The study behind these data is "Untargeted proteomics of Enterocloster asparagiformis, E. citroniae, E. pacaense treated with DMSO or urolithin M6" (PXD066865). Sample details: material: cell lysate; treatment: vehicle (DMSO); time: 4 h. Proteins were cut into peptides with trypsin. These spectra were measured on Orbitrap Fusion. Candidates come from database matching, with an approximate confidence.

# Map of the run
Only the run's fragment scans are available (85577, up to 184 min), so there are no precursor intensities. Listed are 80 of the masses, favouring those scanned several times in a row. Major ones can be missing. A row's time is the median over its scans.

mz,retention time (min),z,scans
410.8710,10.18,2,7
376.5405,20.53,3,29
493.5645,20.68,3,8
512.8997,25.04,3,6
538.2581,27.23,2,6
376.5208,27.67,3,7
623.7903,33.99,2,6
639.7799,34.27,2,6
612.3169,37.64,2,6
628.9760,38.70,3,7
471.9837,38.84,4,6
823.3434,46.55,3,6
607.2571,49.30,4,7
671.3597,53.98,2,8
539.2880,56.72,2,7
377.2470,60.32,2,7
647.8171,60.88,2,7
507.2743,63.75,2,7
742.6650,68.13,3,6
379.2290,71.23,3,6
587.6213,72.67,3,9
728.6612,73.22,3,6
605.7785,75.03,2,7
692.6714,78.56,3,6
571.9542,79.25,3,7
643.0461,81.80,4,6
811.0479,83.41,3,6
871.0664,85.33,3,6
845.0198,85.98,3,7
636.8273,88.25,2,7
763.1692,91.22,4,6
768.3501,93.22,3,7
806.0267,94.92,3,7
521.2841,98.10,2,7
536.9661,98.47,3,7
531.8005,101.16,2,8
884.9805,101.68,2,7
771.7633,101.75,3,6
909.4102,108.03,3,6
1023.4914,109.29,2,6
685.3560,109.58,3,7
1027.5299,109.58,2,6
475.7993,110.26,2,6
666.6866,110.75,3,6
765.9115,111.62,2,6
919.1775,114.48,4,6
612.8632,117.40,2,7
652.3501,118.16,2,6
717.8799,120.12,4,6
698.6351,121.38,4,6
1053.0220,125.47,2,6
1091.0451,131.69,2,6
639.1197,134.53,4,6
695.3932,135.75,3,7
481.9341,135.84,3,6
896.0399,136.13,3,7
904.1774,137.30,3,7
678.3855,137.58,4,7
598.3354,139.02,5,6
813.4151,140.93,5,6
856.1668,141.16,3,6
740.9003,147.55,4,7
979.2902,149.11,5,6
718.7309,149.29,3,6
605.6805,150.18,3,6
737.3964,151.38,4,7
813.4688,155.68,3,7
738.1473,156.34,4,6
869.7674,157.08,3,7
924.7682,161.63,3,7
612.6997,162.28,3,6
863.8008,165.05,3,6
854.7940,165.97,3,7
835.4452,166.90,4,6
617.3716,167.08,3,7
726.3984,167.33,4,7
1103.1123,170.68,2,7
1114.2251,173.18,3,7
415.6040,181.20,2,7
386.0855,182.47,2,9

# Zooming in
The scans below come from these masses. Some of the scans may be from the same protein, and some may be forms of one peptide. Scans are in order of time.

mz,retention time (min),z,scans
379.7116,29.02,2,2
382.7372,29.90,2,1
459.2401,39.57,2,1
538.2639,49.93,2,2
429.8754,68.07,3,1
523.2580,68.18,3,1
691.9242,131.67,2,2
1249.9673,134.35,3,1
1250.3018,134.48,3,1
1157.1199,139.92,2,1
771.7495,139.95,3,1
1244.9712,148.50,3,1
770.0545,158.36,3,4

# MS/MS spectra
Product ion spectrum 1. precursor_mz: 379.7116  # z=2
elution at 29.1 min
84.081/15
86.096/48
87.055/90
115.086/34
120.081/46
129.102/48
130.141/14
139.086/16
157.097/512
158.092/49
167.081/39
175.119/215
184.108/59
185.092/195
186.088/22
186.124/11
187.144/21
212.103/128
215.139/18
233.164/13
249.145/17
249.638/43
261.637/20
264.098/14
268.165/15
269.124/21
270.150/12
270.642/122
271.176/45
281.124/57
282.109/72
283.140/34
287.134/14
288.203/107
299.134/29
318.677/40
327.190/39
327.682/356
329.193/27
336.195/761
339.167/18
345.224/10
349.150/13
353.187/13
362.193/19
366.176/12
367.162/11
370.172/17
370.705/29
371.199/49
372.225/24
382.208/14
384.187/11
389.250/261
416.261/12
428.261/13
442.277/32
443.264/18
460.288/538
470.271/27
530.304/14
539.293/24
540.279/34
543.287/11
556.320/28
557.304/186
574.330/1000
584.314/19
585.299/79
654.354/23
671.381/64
Proposed sequence: SPNATIR (very strong)
Peaks accounted for:
L/I immonium	86.096
N immonium	87.055
a2	157.097
y1-NH3	158.092
b2-H2O	167.081
y1	175.119
PN-CO internal	184.108
b2	185.092
NA internal	186.088
TI-CO internal	187.144
PN internal	212.103
TI internal	215.139
NAT-H2O internal	269.124
y2-NH3	271.176
b3-H2O	281.124
b3-NH3	282.109
PNA internal	283.140
NAT internal	287.134
y2	288.203
b3	299.134
y6-H2O 2+	327.190
y6-NH3 2+	327.682
y6 2+	336.195
b4	370.172
prec-H2O 2+	370.705
prec-NH3 2+	371.199
y3-NH3	372.225
PNAT internal	384.187
y3	389.250
y4-H2O	442.277
y4-NH3	443.264
y4	460.288
y5-H2O	556.320
y5-NH3	557.304
y5	574.330
y6-NH3	654.354
y6	671.381

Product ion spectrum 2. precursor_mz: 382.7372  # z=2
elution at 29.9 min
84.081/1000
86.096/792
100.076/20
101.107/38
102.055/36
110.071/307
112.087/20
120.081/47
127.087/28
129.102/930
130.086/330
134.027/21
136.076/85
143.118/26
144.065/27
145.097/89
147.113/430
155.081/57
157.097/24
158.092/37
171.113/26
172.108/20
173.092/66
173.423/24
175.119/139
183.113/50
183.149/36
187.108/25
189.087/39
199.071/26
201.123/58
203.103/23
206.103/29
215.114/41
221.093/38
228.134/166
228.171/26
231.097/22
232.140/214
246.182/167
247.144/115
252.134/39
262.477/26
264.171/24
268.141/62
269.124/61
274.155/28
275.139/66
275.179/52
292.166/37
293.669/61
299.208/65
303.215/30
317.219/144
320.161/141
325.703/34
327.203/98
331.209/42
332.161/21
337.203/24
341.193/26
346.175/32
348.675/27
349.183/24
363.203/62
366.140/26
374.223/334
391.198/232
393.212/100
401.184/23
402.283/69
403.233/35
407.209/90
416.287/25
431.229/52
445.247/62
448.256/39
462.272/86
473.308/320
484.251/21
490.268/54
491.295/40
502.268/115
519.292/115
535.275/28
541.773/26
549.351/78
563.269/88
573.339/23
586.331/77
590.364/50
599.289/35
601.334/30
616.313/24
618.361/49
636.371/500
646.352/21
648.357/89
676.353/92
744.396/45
Proposed sequence: KYGVAVK (very strong)
Peaks accounted for:
K-NH3 immonium	84.081
a1	101.107
y1-H2O	129.102
y1-NH3	130.086
Y immonium	136.076
y1	147.113
GVA internal	228.134
y2-H2O	228.171
y2	246.182
a2	264.171
b2-H2O	274.155
b2-NH3	275.139
b2	292.166
y3-H2O	299.208
y3	317.219
YGV internal	320.161
GVAV internal	327.203
b3-NH3	332.161
prec-NH3 2+	374.223
YGVA internal	391.198
y4	416.287
b4-NH3	431.229
b4	448.256
y5	473.308
a5	491.295
b5-NH3	502.268
b5	519.292
a6	590.364
b6-NH3	601.334
b6	618.361
y6	636.371

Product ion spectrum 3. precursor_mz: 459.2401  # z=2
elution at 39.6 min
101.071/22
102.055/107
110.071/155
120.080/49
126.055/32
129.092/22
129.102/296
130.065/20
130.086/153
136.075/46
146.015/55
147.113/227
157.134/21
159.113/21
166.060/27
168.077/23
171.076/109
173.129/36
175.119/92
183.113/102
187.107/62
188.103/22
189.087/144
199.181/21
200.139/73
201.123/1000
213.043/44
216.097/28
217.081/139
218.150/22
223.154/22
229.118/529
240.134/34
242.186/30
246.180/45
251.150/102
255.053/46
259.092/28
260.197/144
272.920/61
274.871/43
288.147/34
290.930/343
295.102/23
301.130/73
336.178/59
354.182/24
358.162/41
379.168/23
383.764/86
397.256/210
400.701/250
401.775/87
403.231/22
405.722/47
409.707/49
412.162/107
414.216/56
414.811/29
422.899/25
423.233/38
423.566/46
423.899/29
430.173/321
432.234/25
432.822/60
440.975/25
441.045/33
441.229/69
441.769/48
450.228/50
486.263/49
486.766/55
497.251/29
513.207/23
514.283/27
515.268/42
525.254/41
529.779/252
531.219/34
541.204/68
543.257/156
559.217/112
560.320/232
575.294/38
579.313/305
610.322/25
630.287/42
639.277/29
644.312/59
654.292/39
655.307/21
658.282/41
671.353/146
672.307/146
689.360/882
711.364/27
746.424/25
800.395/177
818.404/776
Proposed sequence: VEEYHLK (very strong)
Peaks accounted for:
E immonium	102.055
H immonium	110.071
y1-H2O	129.102
y1-NH3	130.086
Y immonium	136.075
y1	147.113
a2	201.123
HL-CO internal	223.154
b2	229.118
y2-H2O	242.186
HL internal	251.150
EE internal	259.092
y2	260.197
YH internal	301.130
y5-H2O 2+	336.178
b3	358.162
y3	397.256
y6-H2O 2+	400.701
y6 2+	409.707
EYH-H2O internal	412.162
YHL internal	414.216
EYH internal	430.173
EYHL internal	543.257
EEYH internal	559.217
y4	560.320
a5	630.287
b5	658.282
y5-H2O	671.353
y5	689.360
y6-H2O	800.395
y6	818.404

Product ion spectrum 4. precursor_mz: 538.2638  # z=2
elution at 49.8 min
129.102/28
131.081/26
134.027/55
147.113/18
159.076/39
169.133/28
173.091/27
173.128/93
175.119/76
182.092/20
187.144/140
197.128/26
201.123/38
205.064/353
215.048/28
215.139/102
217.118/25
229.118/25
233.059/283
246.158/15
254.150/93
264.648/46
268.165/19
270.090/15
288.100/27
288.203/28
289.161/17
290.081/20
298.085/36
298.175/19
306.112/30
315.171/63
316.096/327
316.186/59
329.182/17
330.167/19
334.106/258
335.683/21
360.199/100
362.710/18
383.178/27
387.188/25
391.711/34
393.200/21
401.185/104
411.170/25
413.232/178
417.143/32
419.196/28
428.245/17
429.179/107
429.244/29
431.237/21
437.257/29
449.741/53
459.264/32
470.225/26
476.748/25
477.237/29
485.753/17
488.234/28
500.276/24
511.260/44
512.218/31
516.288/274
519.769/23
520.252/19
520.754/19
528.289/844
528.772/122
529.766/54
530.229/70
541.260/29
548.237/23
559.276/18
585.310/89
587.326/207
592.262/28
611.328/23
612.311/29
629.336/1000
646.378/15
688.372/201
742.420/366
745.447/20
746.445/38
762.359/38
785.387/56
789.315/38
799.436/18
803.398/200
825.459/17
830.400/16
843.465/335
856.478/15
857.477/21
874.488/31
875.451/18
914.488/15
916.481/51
Proposed sequence: C[+58.0055]ATITPNAAR (strong)
Peaks accounted for:
a1	134.027
AT internal	173.091
y1	175.119
TI-CO internal	187.144
TI-H2O internal	197.128
a2	205.064
b2-H2O	215.048
TI internal	215.139
b2	233.059
y2	246.158
y5 2+	264.648
TIT-H2O internal	298.175
a3	306.112
y6 2+	315.171
b3-H2O	316.096
TIT internal	316.186
b3	334.106
y7-H2O 2+	362.710
y8-H2O 2+	413.232
b4-H2O	429.179
y4	431.237
y5-NH3	511.260
y5	528.289
b5-H2O	530.229
b5	548.237
y6-H2O	611.328
y6-NH3	612.311
y6	629.336
y7	742.420
y8-H2O	825.459
y8	843.465

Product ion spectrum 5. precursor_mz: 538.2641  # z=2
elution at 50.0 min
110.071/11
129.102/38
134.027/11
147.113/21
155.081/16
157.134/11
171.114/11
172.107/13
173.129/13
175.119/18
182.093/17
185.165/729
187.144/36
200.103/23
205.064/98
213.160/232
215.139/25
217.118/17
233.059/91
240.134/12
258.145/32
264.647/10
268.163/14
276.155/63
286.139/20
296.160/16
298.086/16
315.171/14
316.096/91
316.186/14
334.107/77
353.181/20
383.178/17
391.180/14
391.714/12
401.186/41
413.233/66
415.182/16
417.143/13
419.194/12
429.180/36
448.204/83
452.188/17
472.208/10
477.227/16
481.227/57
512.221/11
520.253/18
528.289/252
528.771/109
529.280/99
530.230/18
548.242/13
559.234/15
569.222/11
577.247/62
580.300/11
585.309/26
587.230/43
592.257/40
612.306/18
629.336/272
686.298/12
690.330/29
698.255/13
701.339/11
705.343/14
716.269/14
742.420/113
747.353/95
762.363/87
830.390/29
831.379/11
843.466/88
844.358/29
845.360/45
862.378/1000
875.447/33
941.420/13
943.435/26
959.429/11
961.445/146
The same precursor as scan 4 and at about the same time. Recurring here: that scan's b5, y1, y5, y5 2+, y6, y6 2+, y7 and y8.
Proposed sequence: C[+58.0055]ATITPNAAR (strong)
Peaks accounted for:
a1	134.027
y1	175.119
a2	205.064
b2	233.059
y5 2+	264.647
y6 2+	315.171
b3-H2O	316.096
TIT internal	316.186
b3	334.107
y8-H2O 2+	413.233
b4-H2O	429.180
y5	528.289
b5-H2O	530.230
b5	548.242
y6-NH3	612.306
y6	629.336
y7	742.420
y8	843.466
Apparently also in the isolation window: IVDGLEGDEK [z=2] - y1 147.113, b2 213.160, y2 276.155, y3 391.180, y4 448.204, y5 577.247, y6 690.330, y7 747.353, y8 862.378, y9 961.445

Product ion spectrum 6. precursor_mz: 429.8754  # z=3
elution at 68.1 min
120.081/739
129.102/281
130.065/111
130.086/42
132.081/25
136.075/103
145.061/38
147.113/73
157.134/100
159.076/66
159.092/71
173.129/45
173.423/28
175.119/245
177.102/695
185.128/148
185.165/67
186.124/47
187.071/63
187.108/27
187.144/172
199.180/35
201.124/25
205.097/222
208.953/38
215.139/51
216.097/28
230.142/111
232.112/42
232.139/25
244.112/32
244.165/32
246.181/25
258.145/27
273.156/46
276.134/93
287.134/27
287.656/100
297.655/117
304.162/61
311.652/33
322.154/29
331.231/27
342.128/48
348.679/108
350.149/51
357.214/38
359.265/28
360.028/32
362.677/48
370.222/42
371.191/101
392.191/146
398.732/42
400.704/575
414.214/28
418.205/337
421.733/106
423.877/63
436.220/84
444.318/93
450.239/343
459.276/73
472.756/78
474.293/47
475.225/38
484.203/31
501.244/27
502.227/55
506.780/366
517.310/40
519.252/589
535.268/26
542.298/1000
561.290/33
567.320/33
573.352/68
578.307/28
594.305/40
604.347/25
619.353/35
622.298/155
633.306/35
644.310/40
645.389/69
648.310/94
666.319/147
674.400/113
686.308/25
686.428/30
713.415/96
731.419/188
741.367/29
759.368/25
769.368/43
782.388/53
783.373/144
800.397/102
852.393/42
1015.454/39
Proposed sequence: SGKYWFTNER (very strong)
Peaks accounted for:
F immonium	120.081
Y immonium	136.075
b2	145.061
W immonium	159.092
y1	175.119
b3	273.156
y2-NH3	287.134
y2	304.162
b5 2+	311.652
y3	418.205
b4	436.220
y4-H2O	501.244
y4-NH3	502.227
y4	519.252
GKYW internal	535.268
a5	594.305
b5	622.298
prec 2+	644.310
y5-H2O	648.310
y5	666.319
a6	741.367
b6	769.368
y6	852.393
y7	1015.454

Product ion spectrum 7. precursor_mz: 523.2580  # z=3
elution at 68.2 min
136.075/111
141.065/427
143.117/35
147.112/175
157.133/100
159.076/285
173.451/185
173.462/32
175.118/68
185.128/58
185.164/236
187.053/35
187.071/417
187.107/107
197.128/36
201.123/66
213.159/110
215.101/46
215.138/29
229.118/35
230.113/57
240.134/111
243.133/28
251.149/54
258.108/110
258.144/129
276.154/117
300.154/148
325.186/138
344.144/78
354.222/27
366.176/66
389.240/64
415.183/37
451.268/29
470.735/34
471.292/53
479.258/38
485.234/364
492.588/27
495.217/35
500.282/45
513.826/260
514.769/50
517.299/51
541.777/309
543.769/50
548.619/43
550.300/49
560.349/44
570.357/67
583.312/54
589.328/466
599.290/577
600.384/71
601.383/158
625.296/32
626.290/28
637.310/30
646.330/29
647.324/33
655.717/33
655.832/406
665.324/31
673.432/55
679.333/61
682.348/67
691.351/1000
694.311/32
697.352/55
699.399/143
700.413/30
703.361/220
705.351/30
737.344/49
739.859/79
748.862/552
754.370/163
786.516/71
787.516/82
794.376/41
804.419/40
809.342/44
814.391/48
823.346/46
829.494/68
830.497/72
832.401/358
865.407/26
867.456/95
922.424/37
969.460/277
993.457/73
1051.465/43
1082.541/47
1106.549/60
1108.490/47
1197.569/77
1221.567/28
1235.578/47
Proposed sequence: ADALDLHEGEQIEK (very strong)
Peaks accounted for:
y1	147.112
AL-CO internal	157.133
a2	159.076
AL internal	185.128
b2	187.071
LD-CO internal	201.123
IE-CO internal	215.138
LD internal	229.118
a3	230.113
IE internal	243.133
LH internal	251.149
b3	258.108
y2-H2O	258.144
y2	276.154
DAL internal	300.154
DLH internal	366.176
y3	389.240
DALD internal	415.183
LDLH internal	479.258
y8 2+	485.234
DLHE internal	495.217
y4	517.299
y9 2+	541.777
y10 2+	599.290
y11-NH3 2+	647.324
y11 2+	655.832
y12-H2O 2+	682.348
y12 2+	691.351
y6	703.361
y13-H2O 2+	739.859
y13 2+	748.862
y7-H2O	814.391
y7	832.401
b8	865.407
b9	922.424
y8	969.460
b10	1051.465
y9	1082.541
y10	1197.569

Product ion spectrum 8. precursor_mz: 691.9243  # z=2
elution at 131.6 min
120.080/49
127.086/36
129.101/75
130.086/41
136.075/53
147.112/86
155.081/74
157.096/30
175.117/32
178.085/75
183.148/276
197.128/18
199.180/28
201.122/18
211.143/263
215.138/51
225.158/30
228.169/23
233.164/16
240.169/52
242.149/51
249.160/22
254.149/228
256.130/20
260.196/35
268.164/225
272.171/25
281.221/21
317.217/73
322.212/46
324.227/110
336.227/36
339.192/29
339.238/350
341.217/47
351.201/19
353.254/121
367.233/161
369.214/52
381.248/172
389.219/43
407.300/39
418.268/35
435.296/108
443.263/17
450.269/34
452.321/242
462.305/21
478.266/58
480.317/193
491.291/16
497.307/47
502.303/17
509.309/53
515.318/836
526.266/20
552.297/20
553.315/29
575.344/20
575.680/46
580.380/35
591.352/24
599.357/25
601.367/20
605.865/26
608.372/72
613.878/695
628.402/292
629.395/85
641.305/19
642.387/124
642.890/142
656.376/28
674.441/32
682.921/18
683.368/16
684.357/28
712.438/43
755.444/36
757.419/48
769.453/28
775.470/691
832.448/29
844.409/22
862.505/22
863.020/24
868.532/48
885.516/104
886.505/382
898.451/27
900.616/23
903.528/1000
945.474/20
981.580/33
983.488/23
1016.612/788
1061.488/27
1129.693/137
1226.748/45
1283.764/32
Proposed sequence: VGPLLQFLPTGIK (very strong)
Peaks accounted for:
F immonium	120.080
GP-CO internal	127.086
a2	129.101
y1-NH3	130.086
y1	147.112
GP internal	155.081
b2	157.096
PL-CO internal	183.148
PL internal	211.143
LQ internal	242.149
b3	254.149
PTG internal	256.130
y2	260.196
GPL internal	268.164
y3	317.217
PLL internal	324.227
a4	339.238
b4	367.233
LPTG internal	369.214
GPLL internal	381.248
LQF internal	389.219
y4	418.268
y8-H2O 2+	443.263
a5	452.321
b5-H2O	462.305
b5	480.317
y5-H2O	497.307
LLQF internal	502.303
y5	515.318
a6	580.380
b6-NH3	591.352
PLLQF internal	599.357
b6	608.372
y11 2+	613.878
y6	628.402
y12 2+	642.387
y12 2+ M+1	642.890
prec-H2O 2+	682.921
PLLQFL internal	712.438
b7	755.444
y7	775.470
b8	868.532
y8-H2O	885.516
y8-NH3	886.505
y8	903.528
y9	1016.612
y10	1129.693
y11	1226.748
y12	1283.764

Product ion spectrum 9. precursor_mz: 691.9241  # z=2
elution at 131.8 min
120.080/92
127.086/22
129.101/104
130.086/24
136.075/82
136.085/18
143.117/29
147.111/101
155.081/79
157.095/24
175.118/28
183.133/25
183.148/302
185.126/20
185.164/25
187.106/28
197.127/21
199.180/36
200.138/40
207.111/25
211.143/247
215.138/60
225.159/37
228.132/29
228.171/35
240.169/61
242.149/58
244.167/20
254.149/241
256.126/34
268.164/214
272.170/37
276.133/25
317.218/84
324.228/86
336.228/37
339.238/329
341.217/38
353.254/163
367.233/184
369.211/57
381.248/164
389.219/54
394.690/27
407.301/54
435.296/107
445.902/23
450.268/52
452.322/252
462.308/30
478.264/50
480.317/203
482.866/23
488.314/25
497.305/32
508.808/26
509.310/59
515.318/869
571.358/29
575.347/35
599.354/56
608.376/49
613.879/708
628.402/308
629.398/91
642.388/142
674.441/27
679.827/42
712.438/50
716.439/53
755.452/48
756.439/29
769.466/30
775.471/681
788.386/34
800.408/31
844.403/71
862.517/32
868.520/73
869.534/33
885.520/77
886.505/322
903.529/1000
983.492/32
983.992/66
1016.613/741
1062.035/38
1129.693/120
The same precursor as scan 8 and at about the same time. Recurring here: scan 8's y5, y6, y7, y8, y9, y10, y11 2+ and y12 2+.
Proposed sequence: VGPLLQFLPTGIK (very strong)
Peaks accounted for:
F immonium	120.080
GP-CO internal	127.086
a2	129.101
y1-NH3	130.086
y1	147.111
GP internal	155.081
b2	157.095
PL-CO internal	183.148
PL internal	211.143
LQ internal	242.149
b3	254.149
PTG internal	256.126
GPL internal	268.164
QF internal	276.133
y3	317.218
PLL internal	324.228
a4	339.238
b4	367.233
LPTG internal	369.211
GPLL internal	381.248
LQF internal	389.219
a5	452.322
b5-H2O	462.308
b5	480.317
y5-H2O	497.305
y9 2+	508.808
y5	515.318
PLLQF internal	599.354
b6	608.376
y11 2+	613.879
y6	628.402
y12 2+	642.388
PLLQFL internal	712.438
y7	775.471
b8	868.520
y8-H2O	885.520
y8-NH3	886.505
y8	903.529
y9	1016.613
y10	1129.693

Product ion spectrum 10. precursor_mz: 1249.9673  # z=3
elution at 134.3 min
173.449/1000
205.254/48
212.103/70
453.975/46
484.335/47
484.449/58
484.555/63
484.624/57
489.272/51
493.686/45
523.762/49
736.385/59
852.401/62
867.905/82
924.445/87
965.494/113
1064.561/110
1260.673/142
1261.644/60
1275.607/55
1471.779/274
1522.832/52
Proposed sequence: ATLDTIEEGEM(+15.99)TKDLALITTNPNPVVLNSEDFIK (weak)
Peaks accounted for:
y13 2+	736.385
y7	852.401
b16 2+	867.905
b17 2+	924.445
y8	965.494
y9	1064.561
y11	1260.673
y13	1471.779

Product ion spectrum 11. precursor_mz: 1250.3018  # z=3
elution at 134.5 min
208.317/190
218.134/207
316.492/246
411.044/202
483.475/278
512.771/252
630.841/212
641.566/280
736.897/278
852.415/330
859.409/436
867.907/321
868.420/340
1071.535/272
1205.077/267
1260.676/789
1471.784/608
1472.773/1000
Proposed sequence: ATLDTIEEGEM(+15.99)TKDLALITTNPNPVVLNSEDFIK isolated at M+1 (weak)
Peaks accounted for:
y11 2+	630.841
y7	852.415
b16-NH3 2+	859.409
b16 2+	867.907
y11	1260.676
y13	1471.784

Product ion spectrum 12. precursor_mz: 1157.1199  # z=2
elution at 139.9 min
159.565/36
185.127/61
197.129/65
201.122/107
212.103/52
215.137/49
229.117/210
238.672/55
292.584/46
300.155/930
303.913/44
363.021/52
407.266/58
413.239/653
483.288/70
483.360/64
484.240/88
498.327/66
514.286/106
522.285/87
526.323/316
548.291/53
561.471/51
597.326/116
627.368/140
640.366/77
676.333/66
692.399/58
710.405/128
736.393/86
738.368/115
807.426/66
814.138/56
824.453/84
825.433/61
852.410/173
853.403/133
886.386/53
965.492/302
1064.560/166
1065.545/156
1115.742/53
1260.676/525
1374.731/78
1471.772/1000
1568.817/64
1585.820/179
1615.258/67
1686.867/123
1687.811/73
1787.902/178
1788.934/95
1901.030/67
Proposed sequence: DLALITTNPNPVVLNSEDFIK (very strong)
Peaks accounted for:
LA internal	185.127
PV internal	197.129
a2	201.122
NP internal	212.103
IT internal	215.137
b2	229.117
b3	300.155
y3	407.266
b4	413.239
a5	498.327
y4	522.285
b5	526.323
b6	627.368
b7-H2O	710.405
y13 2+	736.393
y6	738.368
b8-H2O	824.453
b8-NH3	825.433
y7	852.410
y8	965.492
y9	1064.560
y11	1260.676
y12	1374.731
y13	1471.772
y14-NH3	1568.817
y14	1585.820
y15	1686.867
y16	1787.902

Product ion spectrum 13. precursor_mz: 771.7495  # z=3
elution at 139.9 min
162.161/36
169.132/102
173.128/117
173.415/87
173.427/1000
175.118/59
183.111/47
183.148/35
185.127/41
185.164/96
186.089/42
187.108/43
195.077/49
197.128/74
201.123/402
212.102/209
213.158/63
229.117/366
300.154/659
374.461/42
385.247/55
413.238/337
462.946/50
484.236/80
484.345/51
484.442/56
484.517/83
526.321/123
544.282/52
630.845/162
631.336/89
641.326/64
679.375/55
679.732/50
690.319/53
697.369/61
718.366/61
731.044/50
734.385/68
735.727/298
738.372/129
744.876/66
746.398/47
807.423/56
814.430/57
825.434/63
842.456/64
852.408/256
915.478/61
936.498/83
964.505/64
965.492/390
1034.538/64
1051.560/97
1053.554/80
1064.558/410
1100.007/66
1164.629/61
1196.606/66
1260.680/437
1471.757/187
Same neutral mass as scan 12, in a different charge state and at about the same time. Recurring here: that scan's b3, b4, b5, y6, y7, y8, y9 and y11.
Proposed sequence: DLALITTNPNPVVLNSEDFIK (very strong)
Peaks accounted for:
PV-CO internal	169.132
LA internal	185.127
VL-CO internal	185.164
PV internal	197.128
a2	201.123
NP internal	212.102
VL internal	213.158
b2	229.117
b3	300.154
b4	413.238
b5	526.321
y11 2+	630.845
y6	738.372
b8-NH3	825.434
b8	842.456
y7	852.408
y8	965.492
b10	1053.554
y9	1064.558
y11	1260.680

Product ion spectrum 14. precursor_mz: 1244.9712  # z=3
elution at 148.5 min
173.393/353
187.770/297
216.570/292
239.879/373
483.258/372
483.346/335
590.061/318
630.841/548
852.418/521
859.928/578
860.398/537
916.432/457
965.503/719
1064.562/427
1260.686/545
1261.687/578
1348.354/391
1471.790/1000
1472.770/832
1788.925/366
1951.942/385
Proposed sequence: ATLDTIEEGEMTKDLALITTNPNPVVLNSEDFIK isolated at M+1 (weak)
Peaks accounted for:
y8 2+	483.258
y11 2+	630.841
y7	852.418
b16 2+	859.928
y8	965.503
y9	1064.562
y11	1260.686
y11 M+1	1261.687
y13	1471.790

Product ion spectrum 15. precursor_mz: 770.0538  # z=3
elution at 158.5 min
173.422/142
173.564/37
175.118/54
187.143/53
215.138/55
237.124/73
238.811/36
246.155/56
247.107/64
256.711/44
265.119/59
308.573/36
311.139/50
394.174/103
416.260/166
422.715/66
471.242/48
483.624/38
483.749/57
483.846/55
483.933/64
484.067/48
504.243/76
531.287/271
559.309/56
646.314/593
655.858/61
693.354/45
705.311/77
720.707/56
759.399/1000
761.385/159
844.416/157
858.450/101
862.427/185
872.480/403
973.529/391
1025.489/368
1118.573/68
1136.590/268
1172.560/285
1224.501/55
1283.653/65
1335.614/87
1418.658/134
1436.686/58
Proposed sequence: KFEDAGITYFYTLIDDAVAR (very strong)
Peaks accounted for:
y1	175.118
IT-CO internal	187.143
IT internal	215.138
TY-CO internal	237.124
y2	246.155
TY-H2O internal	247.107
TY internal	265.119
YF internal	311.139
y4	416.260
b8-H2O 2+	422.715
b9-H2O 2+	504.243
y5	531.287
y6	646.314
y7	759.399
b7	761.385
b8-H2O	844.416
b8	862.427
y8	872.480
y9	973.529
b9	1025.489
y10-H2O	1118.573
y10	1136.590
b10	1172.560
y11	1283.653
b11	1335.614
b12-H2O	1418.658

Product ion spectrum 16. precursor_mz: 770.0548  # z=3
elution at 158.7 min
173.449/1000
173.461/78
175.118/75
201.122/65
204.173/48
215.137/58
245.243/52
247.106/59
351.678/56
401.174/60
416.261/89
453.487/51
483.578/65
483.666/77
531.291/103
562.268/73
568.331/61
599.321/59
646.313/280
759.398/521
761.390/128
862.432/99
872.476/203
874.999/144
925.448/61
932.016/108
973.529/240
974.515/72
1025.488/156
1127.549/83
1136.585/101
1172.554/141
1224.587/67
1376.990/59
Same precursor as scan 15 and at about the same time. The peaks in common include scan 15's y1, y4, y5, y6, y7, y8, y9 and y10.
Proposed sequence: KFEDAGITYFYTLIDDAVAR (very strong)
Peaks accounted for:
y1	175.118
IT internal	215.137
y4	416.261
y5	531.291
y6	646.313
y7	759.398
b7	761.390
b8	862.432
y8	872.476
y9	973.529
b9	1025.488
y10	1136.585
b10	1172.554

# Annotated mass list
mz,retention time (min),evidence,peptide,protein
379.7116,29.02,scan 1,SPNATIR,Isocitrate dehydrogenase [NADP] (A0AA41K849)
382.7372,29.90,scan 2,KYGVAVK,Isocitrate dehydrogenase [NADP] (A0AA41K849)
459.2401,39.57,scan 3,VEEYHLK,Isocitrate dehydrogenase [NADP] (A0AA41K849)
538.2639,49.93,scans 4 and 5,C[+58.0055]ATITPNAAR,Isocitrate dehydrogenase [NADP] (A0AA41K849)
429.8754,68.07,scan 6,SGKYWFTNER,PH domain-containing protein (A0ABV1D956)
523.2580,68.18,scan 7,ADALDLHEGEQIEK,PH domain-containing protein (A0ABV1D956)
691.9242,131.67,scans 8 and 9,VGPLLQFLPTGIK,PH domain-containing protein (A0ABV1D956)
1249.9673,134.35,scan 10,ATLDTIEEGEM(+15.99)TKDLALITTNPNPVVLNSEDFIK (uncertain),"a variant or close relative of Isocitrate dehydrogenase [NADP] (A0AA41K849), if the peptide is right"
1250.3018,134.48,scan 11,ATLDTIEEGEM(+15.99)TKDLALITTNPNPVVLNSEDFIK isolated at M+1 (uncertain),"a variant or close relative of Isocitrate dehydrogenase [NADP] (A0AA41K849), if the peptide is right"
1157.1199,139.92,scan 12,DLALITTNPNPVVLNSEDFIK,a variant or close relative of Isocitrate dehydrogenase [NADP] (A0AA41K849)
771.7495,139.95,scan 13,DLALITTNPNPVVLNSEDFIK,a variant or close relative of Isocitrate dehydrogenase [NADP] (A0AA41K849)
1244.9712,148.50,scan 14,ATLDTIEEGEMTKDLALITTNPNPVVLNSEDFIK isolated at M+1 (uncertain),"a variant or close relative of Isocitrate dehydrogenase [NADP] (A0AA41K849), if the peptide is right"
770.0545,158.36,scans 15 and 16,KFEDAGITYFYTLIDDAVAR,a variant or close relative of Isocitrate dehydrogenase [NADP] (A0AA41K849)

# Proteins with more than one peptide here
- Scans 1, 2, 3, 4, 5, 12, 13, 15 and 16: 6 peptides of Isocitrate dehydrogenase [NADP] (GPL26_19350, A0AA41K849, Enterocloster citroniae) or of its close relatives. Scans 10, 11 and 14 may belong here too.
- Scans 6, 7, 8 and 9: 3 peptides of PH domain-containing protein (WMQ36_18190, A0ABV1D956, Enterocloster hominis). These scans cover residues 2-15, 33-42 and 68-80 of its 107 residues.